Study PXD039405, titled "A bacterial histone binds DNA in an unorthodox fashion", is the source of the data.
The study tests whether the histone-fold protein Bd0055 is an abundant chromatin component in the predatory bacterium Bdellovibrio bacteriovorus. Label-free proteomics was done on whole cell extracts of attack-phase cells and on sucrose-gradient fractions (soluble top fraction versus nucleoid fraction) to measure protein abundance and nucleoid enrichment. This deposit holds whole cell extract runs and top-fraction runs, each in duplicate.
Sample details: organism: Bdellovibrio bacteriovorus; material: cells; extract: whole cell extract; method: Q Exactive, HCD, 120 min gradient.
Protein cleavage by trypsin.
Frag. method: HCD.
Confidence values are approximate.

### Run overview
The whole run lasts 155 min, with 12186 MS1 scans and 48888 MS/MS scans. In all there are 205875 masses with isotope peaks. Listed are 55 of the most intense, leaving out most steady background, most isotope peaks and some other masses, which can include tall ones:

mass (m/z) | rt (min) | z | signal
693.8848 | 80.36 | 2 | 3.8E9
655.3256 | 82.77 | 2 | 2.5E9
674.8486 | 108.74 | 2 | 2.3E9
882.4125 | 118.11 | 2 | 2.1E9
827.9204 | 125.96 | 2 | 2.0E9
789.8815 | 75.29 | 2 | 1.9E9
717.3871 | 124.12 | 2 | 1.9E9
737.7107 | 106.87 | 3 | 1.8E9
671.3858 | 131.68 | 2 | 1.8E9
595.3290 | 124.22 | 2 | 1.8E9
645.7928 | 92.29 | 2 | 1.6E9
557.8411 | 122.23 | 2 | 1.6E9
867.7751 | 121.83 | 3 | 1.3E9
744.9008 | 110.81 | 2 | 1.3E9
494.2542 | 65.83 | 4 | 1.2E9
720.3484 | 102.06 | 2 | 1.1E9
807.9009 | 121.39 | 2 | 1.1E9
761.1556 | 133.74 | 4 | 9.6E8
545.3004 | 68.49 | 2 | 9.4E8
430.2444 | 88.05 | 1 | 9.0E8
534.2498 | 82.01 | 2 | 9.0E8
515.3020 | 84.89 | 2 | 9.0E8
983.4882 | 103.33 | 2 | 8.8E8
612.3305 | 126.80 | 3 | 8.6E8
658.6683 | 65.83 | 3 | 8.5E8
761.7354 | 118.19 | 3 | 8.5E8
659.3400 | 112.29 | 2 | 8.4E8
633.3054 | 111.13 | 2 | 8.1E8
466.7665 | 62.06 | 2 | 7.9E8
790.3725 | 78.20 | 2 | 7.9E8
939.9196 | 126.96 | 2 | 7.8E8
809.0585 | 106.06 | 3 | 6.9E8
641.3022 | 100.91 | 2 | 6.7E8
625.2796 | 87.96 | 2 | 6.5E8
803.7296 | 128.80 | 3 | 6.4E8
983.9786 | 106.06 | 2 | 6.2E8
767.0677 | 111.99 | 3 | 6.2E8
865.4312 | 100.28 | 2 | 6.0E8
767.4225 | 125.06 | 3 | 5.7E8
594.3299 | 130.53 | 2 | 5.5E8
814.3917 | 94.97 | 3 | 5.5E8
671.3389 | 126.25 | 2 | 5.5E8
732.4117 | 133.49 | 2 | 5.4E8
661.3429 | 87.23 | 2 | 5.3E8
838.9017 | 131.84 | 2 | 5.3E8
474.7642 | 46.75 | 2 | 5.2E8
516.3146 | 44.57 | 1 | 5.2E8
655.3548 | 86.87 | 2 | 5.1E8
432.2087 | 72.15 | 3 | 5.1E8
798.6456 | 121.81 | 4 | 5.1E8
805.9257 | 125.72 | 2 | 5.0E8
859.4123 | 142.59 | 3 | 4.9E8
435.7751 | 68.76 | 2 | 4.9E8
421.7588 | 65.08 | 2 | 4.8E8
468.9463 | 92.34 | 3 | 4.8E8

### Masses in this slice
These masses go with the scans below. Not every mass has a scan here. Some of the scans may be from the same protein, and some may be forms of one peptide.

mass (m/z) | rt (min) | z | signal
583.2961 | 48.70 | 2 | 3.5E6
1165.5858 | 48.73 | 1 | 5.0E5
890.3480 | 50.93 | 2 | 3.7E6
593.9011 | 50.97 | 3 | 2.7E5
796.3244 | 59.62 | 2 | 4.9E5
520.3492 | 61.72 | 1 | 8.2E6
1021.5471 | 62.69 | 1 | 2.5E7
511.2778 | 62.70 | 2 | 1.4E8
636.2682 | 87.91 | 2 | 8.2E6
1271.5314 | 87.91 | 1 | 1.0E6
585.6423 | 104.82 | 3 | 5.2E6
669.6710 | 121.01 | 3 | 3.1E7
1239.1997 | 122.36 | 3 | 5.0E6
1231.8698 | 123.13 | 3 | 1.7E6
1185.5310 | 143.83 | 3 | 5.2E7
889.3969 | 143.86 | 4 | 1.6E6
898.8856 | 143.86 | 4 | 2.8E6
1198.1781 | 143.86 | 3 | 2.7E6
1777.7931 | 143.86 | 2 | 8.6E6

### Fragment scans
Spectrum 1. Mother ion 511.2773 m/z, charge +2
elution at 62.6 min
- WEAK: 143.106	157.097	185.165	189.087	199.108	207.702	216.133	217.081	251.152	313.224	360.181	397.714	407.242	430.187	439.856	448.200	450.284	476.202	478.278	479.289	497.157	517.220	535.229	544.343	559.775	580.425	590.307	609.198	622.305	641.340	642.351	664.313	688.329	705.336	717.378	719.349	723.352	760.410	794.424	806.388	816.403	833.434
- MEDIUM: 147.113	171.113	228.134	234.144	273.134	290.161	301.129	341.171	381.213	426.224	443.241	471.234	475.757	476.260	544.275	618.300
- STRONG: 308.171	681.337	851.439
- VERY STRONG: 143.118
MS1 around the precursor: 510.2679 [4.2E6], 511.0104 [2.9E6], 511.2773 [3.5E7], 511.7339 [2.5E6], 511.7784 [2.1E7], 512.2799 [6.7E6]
Matches:
#1 AVGLHYFSK - 99%
Source protein: Outer membrane porin F (ompF, P02931, Escherichia coli)
Explained peaks: 147.113 = y1, 234.144 = y2, 381.213 = y3, 544.275 = y4, 681.337 = y5, 341.171 = y5(2+), 794.424 = y6, 397.714 = y6(2+), 851.439 = y7, 426.224 = y7(2+), 475.757 = y8(2+), 171.113 = b2, 228.134 = b3, 478.278 = b5, 641.340 = b6, 216.133 = y2-H2O, 664.313 = y5-NH3, 833.434 = y7-H2O, 143.118 = a2, 450.284 = a5, 157.097 = int VG, 251.152 = int LH, 273.134 = int HY-CO, 301.129 = int HY, 308.171 = int GLH, 407.242 = int VGLH, 448.200 = int HYF, 471.234 = int GLHY, 535.229 = int HYFS, 476.260 = y8(2+) isotope

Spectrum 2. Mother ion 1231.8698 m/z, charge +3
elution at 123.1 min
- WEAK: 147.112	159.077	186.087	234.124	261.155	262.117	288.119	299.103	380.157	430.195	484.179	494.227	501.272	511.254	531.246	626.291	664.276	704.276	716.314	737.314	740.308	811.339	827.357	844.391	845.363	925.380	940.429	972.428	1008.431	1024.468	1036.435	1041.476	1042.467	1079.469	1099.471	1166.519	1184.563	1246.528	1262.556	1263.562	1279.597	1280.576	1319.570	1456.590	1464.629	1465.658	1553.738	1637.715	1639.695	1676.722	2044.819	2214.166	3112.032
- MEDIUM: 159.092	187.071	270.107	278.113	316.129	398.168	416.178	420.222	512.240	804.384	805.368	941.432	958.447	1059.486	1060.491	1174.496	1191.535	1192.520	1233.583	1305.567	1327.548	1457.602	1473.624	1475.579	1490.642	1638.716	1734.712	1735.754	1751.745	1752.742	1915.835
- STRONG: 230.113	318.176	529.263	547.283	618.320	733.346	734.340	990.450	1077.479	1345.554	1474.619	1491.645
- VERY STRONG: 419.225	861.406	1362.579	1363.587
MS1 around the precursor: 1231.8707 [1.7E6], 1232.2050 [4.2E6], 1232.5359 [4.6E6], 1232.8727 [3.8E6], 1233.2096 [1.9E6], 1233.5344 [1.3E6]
Matches:
#1 GETQINSDLTGYGQWEYNFQGNNSEGADAQTGNK - 99%
Source protein: Outer membrane porin F (ompF, P02931, Escherichia coli)
Explained peaks: 147.112 = y1, 261.155 = y2, 318.176 = y3, 419.225 = y4, 547.283 = y5, 618.320 = y6, 733.346 = y7, 804.384 = y8, 861.406 = y9, 990.450 = y10, 1077.479 = y11, 1305.567 = y13, 1362.579 = y14, 1490.642 = y15, 1637.715 = y16, 1751.745 = y17, 187.071 = b2, 288.119 = b3, 416.178 = b4, 529.263 = b5, 845.363 = b8, 958.447 = b9, 1059.486 = b10, 716.314 = y7-NH3, 1174.496 = y12-NH3, 1345.554 = y14-NH3, 1473.624 = y15-NH3, 737.314 = y15-NH3(2+), 270.107 = b3-H2O, 398.168 = b4-H2O, 511.254 = b5-H2O, 512.240 = b5-NH3, 827.357 = b8-H2O, 940.429 = b9-H2O, 1041.476 = b10-H2O, 1042.467 = b10-NH3, 1262.556 = b12-NH3, 1319.570 = b13-NH3, 159.077 = a2, 186.087 = int GQ, 230.113 = int TQ, 234.124 = int NF-CO, 262.117 = int NF, 278.113 = int YN, 316.129 = int WE, 430.195 = int INSD, 159.092 = immonium W, 1060.491 = b10 isotope, 1263.562 = b12-NH3 isotope, 1363.587 = y14 isotope, 1474.619 = y15-NH3 isotope, 1491.645 = y15 isotope, 1752.742 = y17 isotope

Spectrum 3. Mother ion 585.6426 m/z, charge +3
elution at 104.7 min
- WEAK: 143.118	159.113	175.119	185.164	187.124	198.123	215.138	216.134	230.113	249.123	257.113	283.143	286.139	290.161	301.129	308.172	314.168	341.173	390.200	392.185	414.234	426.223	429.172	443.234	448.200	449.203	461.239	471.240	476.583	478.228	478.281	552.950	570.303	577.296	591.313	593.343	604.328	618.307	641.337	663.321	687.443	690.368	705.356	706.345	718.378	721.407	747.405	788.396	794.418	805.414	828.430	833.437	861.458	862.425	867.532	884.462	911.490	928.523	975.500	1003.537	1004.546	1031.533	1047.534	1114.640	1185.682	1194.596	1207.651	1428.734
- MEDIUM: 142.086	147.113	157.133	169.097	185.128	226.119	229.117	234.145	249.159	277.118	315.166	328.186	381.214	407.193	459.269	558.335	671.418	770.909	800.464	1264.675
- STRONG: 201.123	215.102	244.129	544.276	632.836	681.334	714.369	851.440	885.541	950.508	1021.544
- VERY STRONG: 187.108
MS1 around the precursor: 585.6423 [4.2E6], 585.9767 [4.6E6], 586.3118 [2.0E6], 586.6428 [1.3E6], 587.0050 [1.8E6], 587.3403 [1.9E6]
Against scan 1, the neutral mass is about 733.37 Da heavier. The peaks in common include that scan's y2, y3, y4, y5, y5(2+), y6, y7 and y7(2+).
Matches:
#1 VDLYGK(cm)AVGLHYFSK - 75%
Source protein: Outer membrane porin F (ompF, P02931, Escherichia coli), if the peptide is right
Explained peaks: 147.113 = y1, 234.145 = y2, 381.214 = y3, 544.276 = y4, 681.334 = y5, 341.173 = y5(2+), 794.418 = y6, 851.440 = y7, 426.223 = y7(2+), 950.508 = y8, 1021.544 = y9, 1207.651 = y10, 604.328 = y10(2+), 1264.675 = y11, 632.836 = y11(2+), 714.369 = y12(2+), 476.583 = y12(3+), 770.909 = y13(2+), 828.430 = y14(2+), 215.102 = b2, 328.186 = b3, 805.414 = b7, 216.134 = y2-H2O, 663.321 = y5-H2O, 833.437 = y7-H2O, 1003.537 = y9-H2O, 705.356 = y12-H2O(2+), 187.108 = a2, 201.123 = int DL-CO, 229.117 = int DL, 244.129 = int GK(cm), 301.129 = int HY, 308.172 = int GLH, 315.166 = int GK(cm)A, 407.193 = int YGK(cm), 414.234 = int GK(cm)AV, 448.200 = int HYF, 449.203 = int DLYG, 478.228 = int YGK(cm)A, 1004.546 = y9-H2O isotope

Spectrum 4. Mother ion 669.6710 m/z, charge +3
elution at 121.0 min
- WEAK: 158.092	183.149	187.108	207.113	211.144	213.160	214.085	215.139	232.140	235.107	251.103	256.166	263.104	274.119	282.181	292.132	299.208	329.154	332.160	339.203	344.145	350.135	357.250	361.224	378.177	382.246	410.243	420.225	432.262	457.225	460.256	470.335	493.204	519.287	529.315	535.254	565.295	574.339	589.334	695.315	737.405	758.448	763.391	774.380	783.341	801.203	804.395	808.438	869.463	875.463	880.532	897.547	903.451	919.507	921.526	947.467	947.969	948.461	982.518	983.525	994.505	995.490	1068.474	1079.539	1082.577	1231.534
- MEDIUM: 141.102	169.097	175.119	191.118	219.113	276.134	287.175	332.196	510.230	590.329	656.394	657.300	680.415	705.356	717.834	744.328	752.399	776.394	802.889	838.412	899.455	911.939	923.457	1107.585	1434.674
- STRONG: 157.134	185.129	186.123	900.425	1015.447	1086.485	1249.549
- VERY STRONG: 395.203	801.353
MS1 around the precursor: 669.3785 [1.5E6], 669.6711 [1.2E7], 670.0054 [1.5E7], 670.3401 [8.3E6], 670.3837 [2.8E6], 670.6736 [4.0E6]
Matches:
#1 LAFAGLK(cam)YADVGSFDYGR - 90%
Source protein: Outer membrane porin F (ompF, P02931, Escherichia coli)
Explained peaks: 175.119 = y1, 232.140 = y2, 395.203 = y3, 510.230 = y4, 657.300 = y5, 329.154 = y5(2+), 744.328 = y6, 801.353 = y7, 900.425 = y8, 1015.447 = y9, 1086.485 = y10, 1249.549 = y11, 1434.674 = y12, 717.834 = y12(2+), 774.380 = y13(2+), 802.889 = y14(2+), 838.412 = y15(2+), 911.939 = y16(2+), 947.467 = y17(2+), 185.129 = b2, 332.196 = b3, 460.256 = b5, 758.448 = b7, 921.526 = b8, 1107.585 = b10, 158.092 = y1-NH3, 378.177 = y3-NH3, 493.204 = y4-NH3, 783.341 = y7-H2O, 1068.474 = y10-H2O, 1231.534 = y11-H2O, 157.134 = a2, 432.262 = a5, 191.118 = int AF-CO, 207.113 = int YA-CO, 219.113 = int AF, 235.107 = int YA, 263.104 = int FD, 276.134 = int FAG, 299.208 = int LK(cam), 350.135 = int YAD, 420.225 = int K(cam)YA, 535.254 = int K(cam)YAD, 947.969 = y17(2+) isotope

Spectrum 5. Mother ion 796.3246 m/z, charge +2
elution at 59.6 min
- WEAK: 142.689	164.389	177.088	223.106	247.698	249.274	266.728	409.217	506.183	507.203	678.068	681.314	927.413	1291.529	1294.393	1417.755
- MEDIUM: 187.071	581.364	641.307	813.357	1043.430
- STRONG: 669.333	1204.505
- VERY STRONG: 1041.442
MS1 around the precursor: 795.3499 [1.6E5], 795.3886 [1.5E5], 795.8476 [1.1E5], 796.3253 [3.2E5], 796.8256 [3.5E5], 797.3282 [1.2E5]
Matches:
#1 GENSYGGNGDMTYAR - 99%
Source protein: Outer membrane porin F (ompF, P02931, Escherichia coli)
Explained peaks: 409.217 = y3, 641.307 = y5, 813.357 = y7, 1041.442 = y10, 1204.505 = y11, 1291.529 = y12, 187.071 = b2

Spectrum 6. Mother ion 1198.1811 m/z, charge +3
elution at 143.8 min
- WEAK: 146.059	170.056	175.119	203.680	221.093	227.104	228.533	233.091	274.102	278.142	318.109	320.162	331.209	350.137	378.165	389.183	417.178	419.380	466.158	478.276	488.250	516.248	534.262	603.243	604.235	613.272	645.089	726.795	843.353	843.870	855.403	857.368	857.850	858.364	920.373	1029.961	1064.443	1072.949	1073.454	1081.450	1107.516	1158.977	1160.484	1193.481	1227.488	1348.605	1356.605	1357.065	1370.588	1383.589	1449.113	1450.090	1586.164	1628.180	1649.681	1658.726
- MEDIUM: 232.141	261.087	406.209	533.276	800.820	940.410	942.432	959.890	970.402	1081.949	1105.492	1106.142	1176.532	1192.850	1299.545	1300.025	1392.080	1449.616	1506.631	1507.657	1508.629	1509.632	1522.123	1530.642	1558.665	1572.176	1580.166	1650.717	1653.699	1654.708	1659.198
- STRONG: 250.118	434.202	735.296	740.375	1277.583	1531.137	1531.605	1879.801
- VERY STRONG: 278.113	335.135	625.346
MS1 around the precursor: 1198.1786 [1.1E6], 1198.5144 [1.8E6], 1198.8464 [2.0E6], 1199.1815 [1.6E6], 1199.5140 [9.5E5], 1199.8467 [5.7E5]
Matches:
#1 NYGVVYDALGYTDMLPEFGGDTAYSDDFFVGR with a potassium ion in place of a proton (+37.956 Da) (unlocalised) - 90%
Source protein: Outer membrane porin F (ompF, P02931, Escherichia coli)
Explained peaks: 175.119 = y1, 232.141 = y2, 331.209 = y3, 478.276 = y4, 625.346 = y5, 740.375 = y6, 855.403 = y7, 942.432 = y8, 1105.492 = y9, 1176.532 = y10, 1277.583 = y11, 1449.616 = y13, 1506.631 = y14, 1653.699 = y15, 1879.801 = y17, 940.410 = y17(2+), 1299.545 = y23(2+), 1449.113 = y26(2+), 1530.642 = y27(2+), 1580.166 = y28(2+), 278.113 = b2, 335.135 = b3, 434.202 = b4, 533.276 = b5, 1522.123 = y27-NH3(2+), 1649.681 = y30-NH3(2+), 261.087 = b2-NH3, 318.109 = b3-NH3, 417.178 = b4-NH3, 516.248 = b5-NH3, 250.118 = a2, 406.209 = a4, 221.093 = int YG, 227.104 = int PE, 274.102 = int GDT, 320.162 = int YGV, 350.137 = int YDA, 378.165 = int VYD, 603.243 = int PEFGGD, 1531.137 = y27(2+) isotope, 1654.708 = y15 isotope

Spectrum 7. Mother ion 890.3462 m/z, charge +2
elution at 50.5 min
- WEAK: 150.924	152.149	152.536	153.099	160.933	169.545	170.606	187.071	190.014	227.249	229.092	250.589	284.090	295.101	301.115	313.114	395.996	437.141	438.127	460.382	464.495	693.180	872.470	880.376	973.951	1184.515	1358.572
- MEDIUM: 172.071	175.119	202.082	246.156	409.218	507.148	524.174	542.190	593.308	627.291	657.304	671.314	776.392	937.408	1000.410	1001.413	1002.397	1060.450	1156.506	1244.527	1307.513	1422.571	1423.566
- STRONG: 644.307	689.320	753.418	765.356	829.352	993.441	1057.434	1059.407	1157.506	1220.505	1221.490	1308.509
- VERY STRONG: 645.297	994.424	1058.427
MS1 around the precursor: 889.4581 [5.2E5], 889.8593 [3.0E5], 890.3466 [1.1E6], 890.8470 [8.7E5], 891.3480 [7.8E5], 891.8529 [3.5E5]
Compared with scan 5, the neutral mass is about 188.04 Da heavier. Shared peaks include scan 5's y3. Shifted by that mass: scan 5's y5 to 829.352 (y7 here), y7 to 1001.413 (y9 here).
Matches:
#1 GNGENSYGGN(deam)GDM(ox)TYAR - 90%
Source protein: Outer membrane porin F (ompF, P02931, Escherichia coli)
Explained peaks: 175.119 = y1, 246.156 = y2, 409.218 = y3, 657.304 = y5, 829.352 = y7, 1001.413 = y9, 1058.427 = y10, 1221.490 = y11, 1308.509 = y12, 1422.571 = y13, 172.071 = b2, 229.092 = b3, 593.308 = y5-CH4SO, 765.356 = y7-CH4SO, 880.376 = y8-CH4SO, 937.408 = y9-CH4SO, 994.424 = y10-CH4SO, 1244.527 = y12-CH4SO, 542.190 = b6-NH3, 301.115 = int NGE, 1423.566 = y13 isotope

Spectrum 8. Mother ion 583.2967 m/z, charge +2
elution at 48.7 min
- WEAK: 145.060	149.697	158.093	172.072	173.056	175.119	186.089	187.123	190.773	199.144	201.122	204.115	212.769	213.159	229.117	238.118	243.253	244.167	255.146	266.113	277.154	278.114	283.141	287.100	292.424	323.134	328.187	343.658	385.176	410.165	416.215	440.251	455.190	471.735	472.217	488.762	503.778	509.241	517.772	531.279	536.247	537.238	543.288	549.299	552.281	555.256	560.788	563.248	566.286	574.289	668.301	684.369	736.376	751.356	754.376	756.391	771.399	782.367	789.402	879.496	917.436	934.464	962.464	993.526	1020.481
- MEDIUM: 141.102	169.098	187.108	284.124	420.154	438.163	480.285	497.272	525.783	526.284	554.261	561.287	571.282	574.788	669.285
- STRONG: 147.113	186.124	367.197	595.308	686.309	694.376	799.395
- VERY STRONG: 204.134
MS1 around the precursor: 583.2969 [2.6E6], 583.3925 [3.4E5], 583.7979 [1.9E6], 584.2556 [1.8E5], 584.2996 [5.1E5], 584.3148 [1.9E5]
Matches:
#1 DGNK(cam)VDLYGK - 90%
Source protein: Outer membrane porin F (ompF, P02931, Escherichia coli)
Explained peaks: 147.113 = y1, 204.134 = y2, 367.197 = y3, 480.285 = y4, 595.308 = y5, 694.376 = y6, 879.496 = y7, 440.251 = y7(2+), 993.526 = y8, 497.272 = y8(2+), 525.783 = y9(2+), 173.056 = b2, 287.100 = b3, 472.217 = b4, 571.282 = b5, 686.309 = b6, 343.658 = b6(2+), 799.395 = b7, 962.464 = b8, 186.124 = y2-H2O, 187.108 = y2-NH3, 488.762 = y8-NH3(2+), 455.190 = b4-NH3, 554.261 = b5-NH3, 668.301 = b6-H2O, 669.285 = b6-NH3, 782.367 = b7-NH3, 145.060 = a2, 543.288 = a5, 771.399 = a7, 934.464 = a8, 574.289 = prec-H2O(2+), 574.788 = prec-NH3(2+), 172.072 = int GN, 201.122 = int DL-CO, 229.117 = int DL, 277.154 = int LY, 328.187 = int VDL, 526.284 = y9(2+) isotope

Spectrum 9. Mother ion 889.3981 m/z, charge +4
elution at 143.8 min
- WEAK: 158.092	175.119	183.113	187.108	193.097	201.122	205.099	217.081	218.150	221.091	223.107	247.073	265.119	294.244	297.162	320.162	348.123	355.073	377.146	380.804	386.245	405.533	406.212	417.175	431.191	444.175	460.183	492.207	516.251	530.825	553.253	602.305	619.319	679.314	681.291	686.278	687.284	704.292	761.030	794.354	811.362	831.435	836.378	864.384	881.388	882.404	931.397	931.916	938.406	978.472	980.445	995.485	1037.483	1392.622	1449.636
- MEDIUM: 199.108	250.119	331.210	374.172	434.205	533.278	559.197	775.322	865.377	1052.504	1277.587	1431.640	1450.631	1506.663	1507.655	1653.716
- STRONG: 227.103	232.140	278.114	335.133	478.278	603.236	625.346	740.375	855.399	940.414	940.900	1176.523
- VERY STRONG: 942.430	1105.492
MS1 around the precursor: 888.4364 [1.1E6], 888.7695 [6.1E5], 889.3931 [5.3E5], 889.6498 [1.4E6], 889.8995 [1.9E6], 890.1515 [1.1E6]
Against scan 6, this peptide measures about 37.96 Da lighter. The peaks in common include that scan's y8, y9, y10, y11, y13, y14, y15 and y17(2+).
Matches:
#1 NYGVVYDALGYTDMLPEFGGDTAYSDDFFVGR - 99%
Source protein: Outer membrane porin F (ompF, P02931, Escherichia coli)
Explained peaks: 175.119 = y1, 232.140 = y2, 331.210 = y3, 478.278 = y4, 625.346 = y5, 740.375 = y6, 855.399 = y7, 942.430 = y8, 1105.492 = y9, 553.253 = y9(2+), 1176.523 = y10, 1277.587 = y11, 1392.622 = y12, 1449.636 = y13, 1506.663 = y14, 1653.716 = y15, 940.414 = y17(2+), 278.114 = b2, 335.133 = b3, 434.205 = b4, 533.278 = b5, 811.362 = b7, 882.404 = b8, 995.485 = b9, 1052.504 = b10, 1431.640 = b13, 158.092 = y1-NH3, 931.397 = y17-H2O(2+), 417.175 = b4-NH3, 516.251 = b5-NH3, 679.314 = b6-NH3, 864.384 = b8-H2O, 865.377 = b8-NH3, 978.472 = b9-NH3, 250.119 = a2, 406.212 = a4, 193.097 = int YG-CO, 199.108 = int PE-CO, 205.099 = int FG, 217.081 = int TD, 221.091 = int YG, 227.103 = int PE, 247.073 = int DM, 265.119 = int YT, 320.162 = int YGV, 348.123 = int TDM, 374.172 = int PEF, 377.146 = int FGGD, 431.191 = int PEFG, 1507.655 = y14 isotope

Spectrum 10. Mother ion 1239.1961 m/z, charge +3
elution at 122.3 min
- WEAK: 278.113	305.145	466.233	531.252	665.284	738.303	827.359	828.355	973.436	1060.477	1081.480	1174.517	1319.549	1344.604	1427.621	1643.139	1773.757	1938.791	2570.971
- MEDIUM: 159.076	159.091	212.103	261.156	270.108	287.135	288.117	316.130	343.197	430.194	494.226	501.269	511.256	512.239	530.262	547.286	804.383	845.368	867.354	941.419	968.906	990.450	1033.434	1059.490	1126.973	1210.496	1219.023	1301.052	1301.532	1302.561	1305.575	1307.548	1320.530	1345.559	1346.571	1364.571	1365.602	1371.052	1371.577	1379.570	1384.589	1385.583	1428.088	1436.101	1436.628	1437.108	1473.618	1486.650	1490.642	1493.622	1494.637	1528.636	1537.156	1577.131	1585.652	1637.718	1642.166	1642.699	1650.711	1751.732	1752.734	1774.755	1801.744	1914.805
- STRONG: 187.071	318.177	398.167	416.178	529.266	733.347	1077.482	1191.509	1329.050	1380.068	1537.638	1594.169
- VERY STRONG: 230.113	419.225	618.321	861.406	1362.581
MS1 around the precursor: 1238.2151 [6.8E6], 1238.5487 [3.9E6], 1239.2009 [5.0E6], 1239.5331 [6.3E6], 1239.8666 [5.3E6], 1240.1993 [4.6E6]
Compared with scan 2, the neutral mass is about 21.98 Da heavier. Shared peaks include scan 2's y9, y10, y11, y13, y14, y15, y16 and y17.
Matches:
#1 GETQINSDLTGYGQWEYNFQGNNSEGADAQTGNK plus a sodium ion in place of a proton (+21.982 Da), site not determined - 90%
Source protein: Outer membrane porin F (ompF, P02931, Escherichia coli)
Explained peaks: 261.156 = y2, 318.177 = y3, 419.225 = y4, 547.286 = y5, 618.321 = y6, 733.347 = y7, 804.383 = y8, 861.406 = y9, 990.450 = y10, 1077.482 = y11, 1191.509 = y12, 1305.575 = y13, 1362.581 = y14, 1490.642 = y15, 1637.718 = y16, 1751.732 = y17, 1914.805 = y18, 1033.434 = y19(2+), 1219.023 = y22(2+), 1329.050 = y24(2+), 1379.570 = y25(2+), 1436.101 = y26(2+), 1493.622 = y27(2+), 1537.156 = y28(2+), 1594.169 = y29(2+), 187.071 = b2, 288.117 = b3, 416.178 = b4, 529.266 = b5, 845.368 = b8, 1059.490 = b10, 1650.711 = b15, 1801.744 = b16, 530.262 = y5-NH3, 973.436 = y10-NH3, 1174.517 = y12-NH3, 1344.604 = y14-H2O, 1345.559 = y14-NH3, 1473.618 = y15-NH3, 1210.496 = y22-NH3(2+), 1320.530 = y24-NH3(2+), 1371.052 = y25-NH3(2+), 1427.621 = y26-NH3(2+), 1528.636 = y28-NH3(2+), 1585.652 = y29-NH3(2+), 1642.166 = y30-NH3(2+), 270.108 = b3-H2O, 398.167 = b4-H2O, 511.256 = b5-H2O, 512.239 = b5-NH3, 827.359 = b8-H2O, 941.419 = b9-NH3, 1319.549 = b13-NH3, 159.076 = a2, 501.269 = a5, 1773.757 = a16, 212.103 = int TQ-H2O, 230.113 = int TQ, 278.113 = int YN, 287.135 = int QTG, 343.197 = int TQI, 430.194 = int INSD, 159.091 = immonium W, 1346.571 = y14-NH3 isotope, 1380.068 = y25(2+) isotope, 1752.734 = y17 isotope, 1774.755 = a16 isotope

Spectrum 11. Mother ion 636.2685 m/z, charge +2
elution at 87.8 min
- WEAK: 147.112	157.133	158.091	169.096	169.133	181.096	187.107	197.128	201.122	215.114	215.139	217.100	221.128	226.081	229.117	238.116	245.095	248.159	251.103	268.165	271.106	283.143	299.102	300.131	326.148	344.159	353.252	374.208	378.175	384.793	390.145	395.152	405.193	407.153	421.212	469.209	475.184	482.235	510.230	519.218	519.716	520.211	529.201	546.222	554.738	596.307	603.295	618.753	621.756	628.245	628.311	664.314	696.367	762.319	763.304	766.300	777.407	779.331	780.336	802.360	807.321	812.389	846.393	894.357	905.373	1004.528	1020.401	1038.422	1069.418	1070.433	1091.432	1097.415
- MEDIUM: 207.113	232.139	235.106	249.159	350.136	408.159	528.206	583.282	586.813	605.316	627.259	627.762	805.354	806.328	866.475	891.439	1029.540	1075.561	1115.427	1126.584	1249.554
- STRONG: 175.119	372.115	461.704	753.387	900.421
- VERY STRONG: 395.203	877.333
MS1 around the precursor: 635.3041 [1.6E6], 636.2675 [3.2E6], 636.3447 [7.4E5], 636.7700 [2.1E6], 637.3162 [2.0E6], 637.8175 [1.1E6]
Compared with scan 4, this peptide measures about 735.47 Da lighter. The peaks in common include that scan's y1, y2, y3, y4 and y8. Shifted by that mass: that scan's b10 to 372.115 (b3 here).
Matches:
#1 YADVGSFDYGR plus a sodium ion in place of a proton (+21.982 Da), site not determined - 90%
Source protein: Outer membrane porin F (ompF, P02931, Escherichia coli)
Explained peaks: 175.119 = y1, 232.139 = y2, 395.203 = y3, 510.230 = y4, 900.421 = y8, 519.218 = y9(2+), 554.738 = y10(2+), 235.106 = b2, 372.115 = b3, 528.206 = b5, 877.333 = b8, 1097.415 = b10, 158.091 = y1-NH3, 215.114 = y2-NH3, 378.175 = y3-NH3, 1020.401 = y9-NH3, 1091.432 = y10-NH3, 546.222 = y10-NH3(2+), 217.100 = b2-H2O, 207.113 = a2, 1069.418 = a10, 627.259 = prec-H2O(2+), 350.136 = int SFD, 407.153 = int GSFD, 519.716 = y9(2+) isotope, 627.762 = prec-H2O(2+) isotope

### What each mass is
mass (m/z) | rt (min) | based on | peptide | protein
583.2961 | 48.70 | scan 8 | DGNK(cam)VDLYGK | ompF
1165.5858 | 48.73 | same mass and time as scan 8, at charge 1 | DGNK(cam)VDLYGK | ompF
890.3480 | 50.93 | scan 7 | GNGENSYGGN(deam)GDM(ox)TYAR | ompF
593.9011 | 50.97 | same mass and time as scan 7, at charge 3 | GNGENSYGGN(deam)GDM(ox)TYAR | ompF
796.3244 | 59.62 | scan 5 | GENSYGGNGDMTYAR | ompF
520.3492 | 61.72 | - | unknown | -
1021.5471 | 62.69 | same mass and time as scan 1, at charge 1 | AVGLHYFSK | ompF
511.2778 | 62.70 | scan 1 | AVGLHYFSK | ompF
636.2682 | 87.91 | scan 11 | YADVGSFDYGR, carrying a sodium ion in place of a proton (+21.982 Da) at an undetermined site | ompF
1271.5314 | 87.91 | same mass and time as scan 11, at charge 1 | YADVGSFDYGR with a sodium ion in place of a proton (+21.982 Da); the site is not settled | ompF
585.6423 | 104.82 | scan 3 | VDLYGK(cm)AVGLHYFSK (uncertain) | ompF, if the peptide is right
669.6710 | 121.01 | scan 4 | LAFAGLK(cam)YADVGSFDYGR | ompF
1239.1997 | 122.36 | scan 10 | GETQINSDLTGYGQWEYNFQGNNSEGADAQTGNK plus a sodium ion in place of a proton (+21.982 Da), site not determined | ompF
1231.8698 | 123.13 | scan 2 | GETQINSDLTGYGQWEYNFQGNNSEGADAQTGNK | ompF
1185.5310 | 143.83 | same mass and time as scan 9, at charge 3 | NYGVVYDALGYTDMLPEFGGDTAYSDDFFVGR | ompF
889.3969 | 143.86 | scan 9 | NYGVVYDALGYTDMLPEFGGDTAYSDDFFVGR | ompF
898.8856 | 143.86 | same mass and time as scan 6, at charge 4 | NYGVVYDALGYTDMLPEFGGDTAYSDDFFVGR, carrying a potassium ion in place of a proton (+37.956 Da) at an undetermined site | ompF
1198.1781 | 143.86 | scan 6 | NYGVVYDALGYTDMLPEFGGDTAYSDDFFVGR + a potassium ion in place of a proton (+37.956 Da) (site open) | ompF
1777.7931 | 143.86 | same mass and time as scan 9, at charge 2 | NYGVVYDALGYTDMLPEFGGDTAYSDDFFVGR | ompF

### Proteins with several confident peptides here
- Scans 1, 2, 4, 5, 6, 7, 8, 9, 10 and 11: 8 peptides of Outer membrane porin F (ompF, P02931, Escherichia coli). These scans cover residues 29-64, 69-102 and 105-154 of its 362 residues. Scan 3 may belong here too.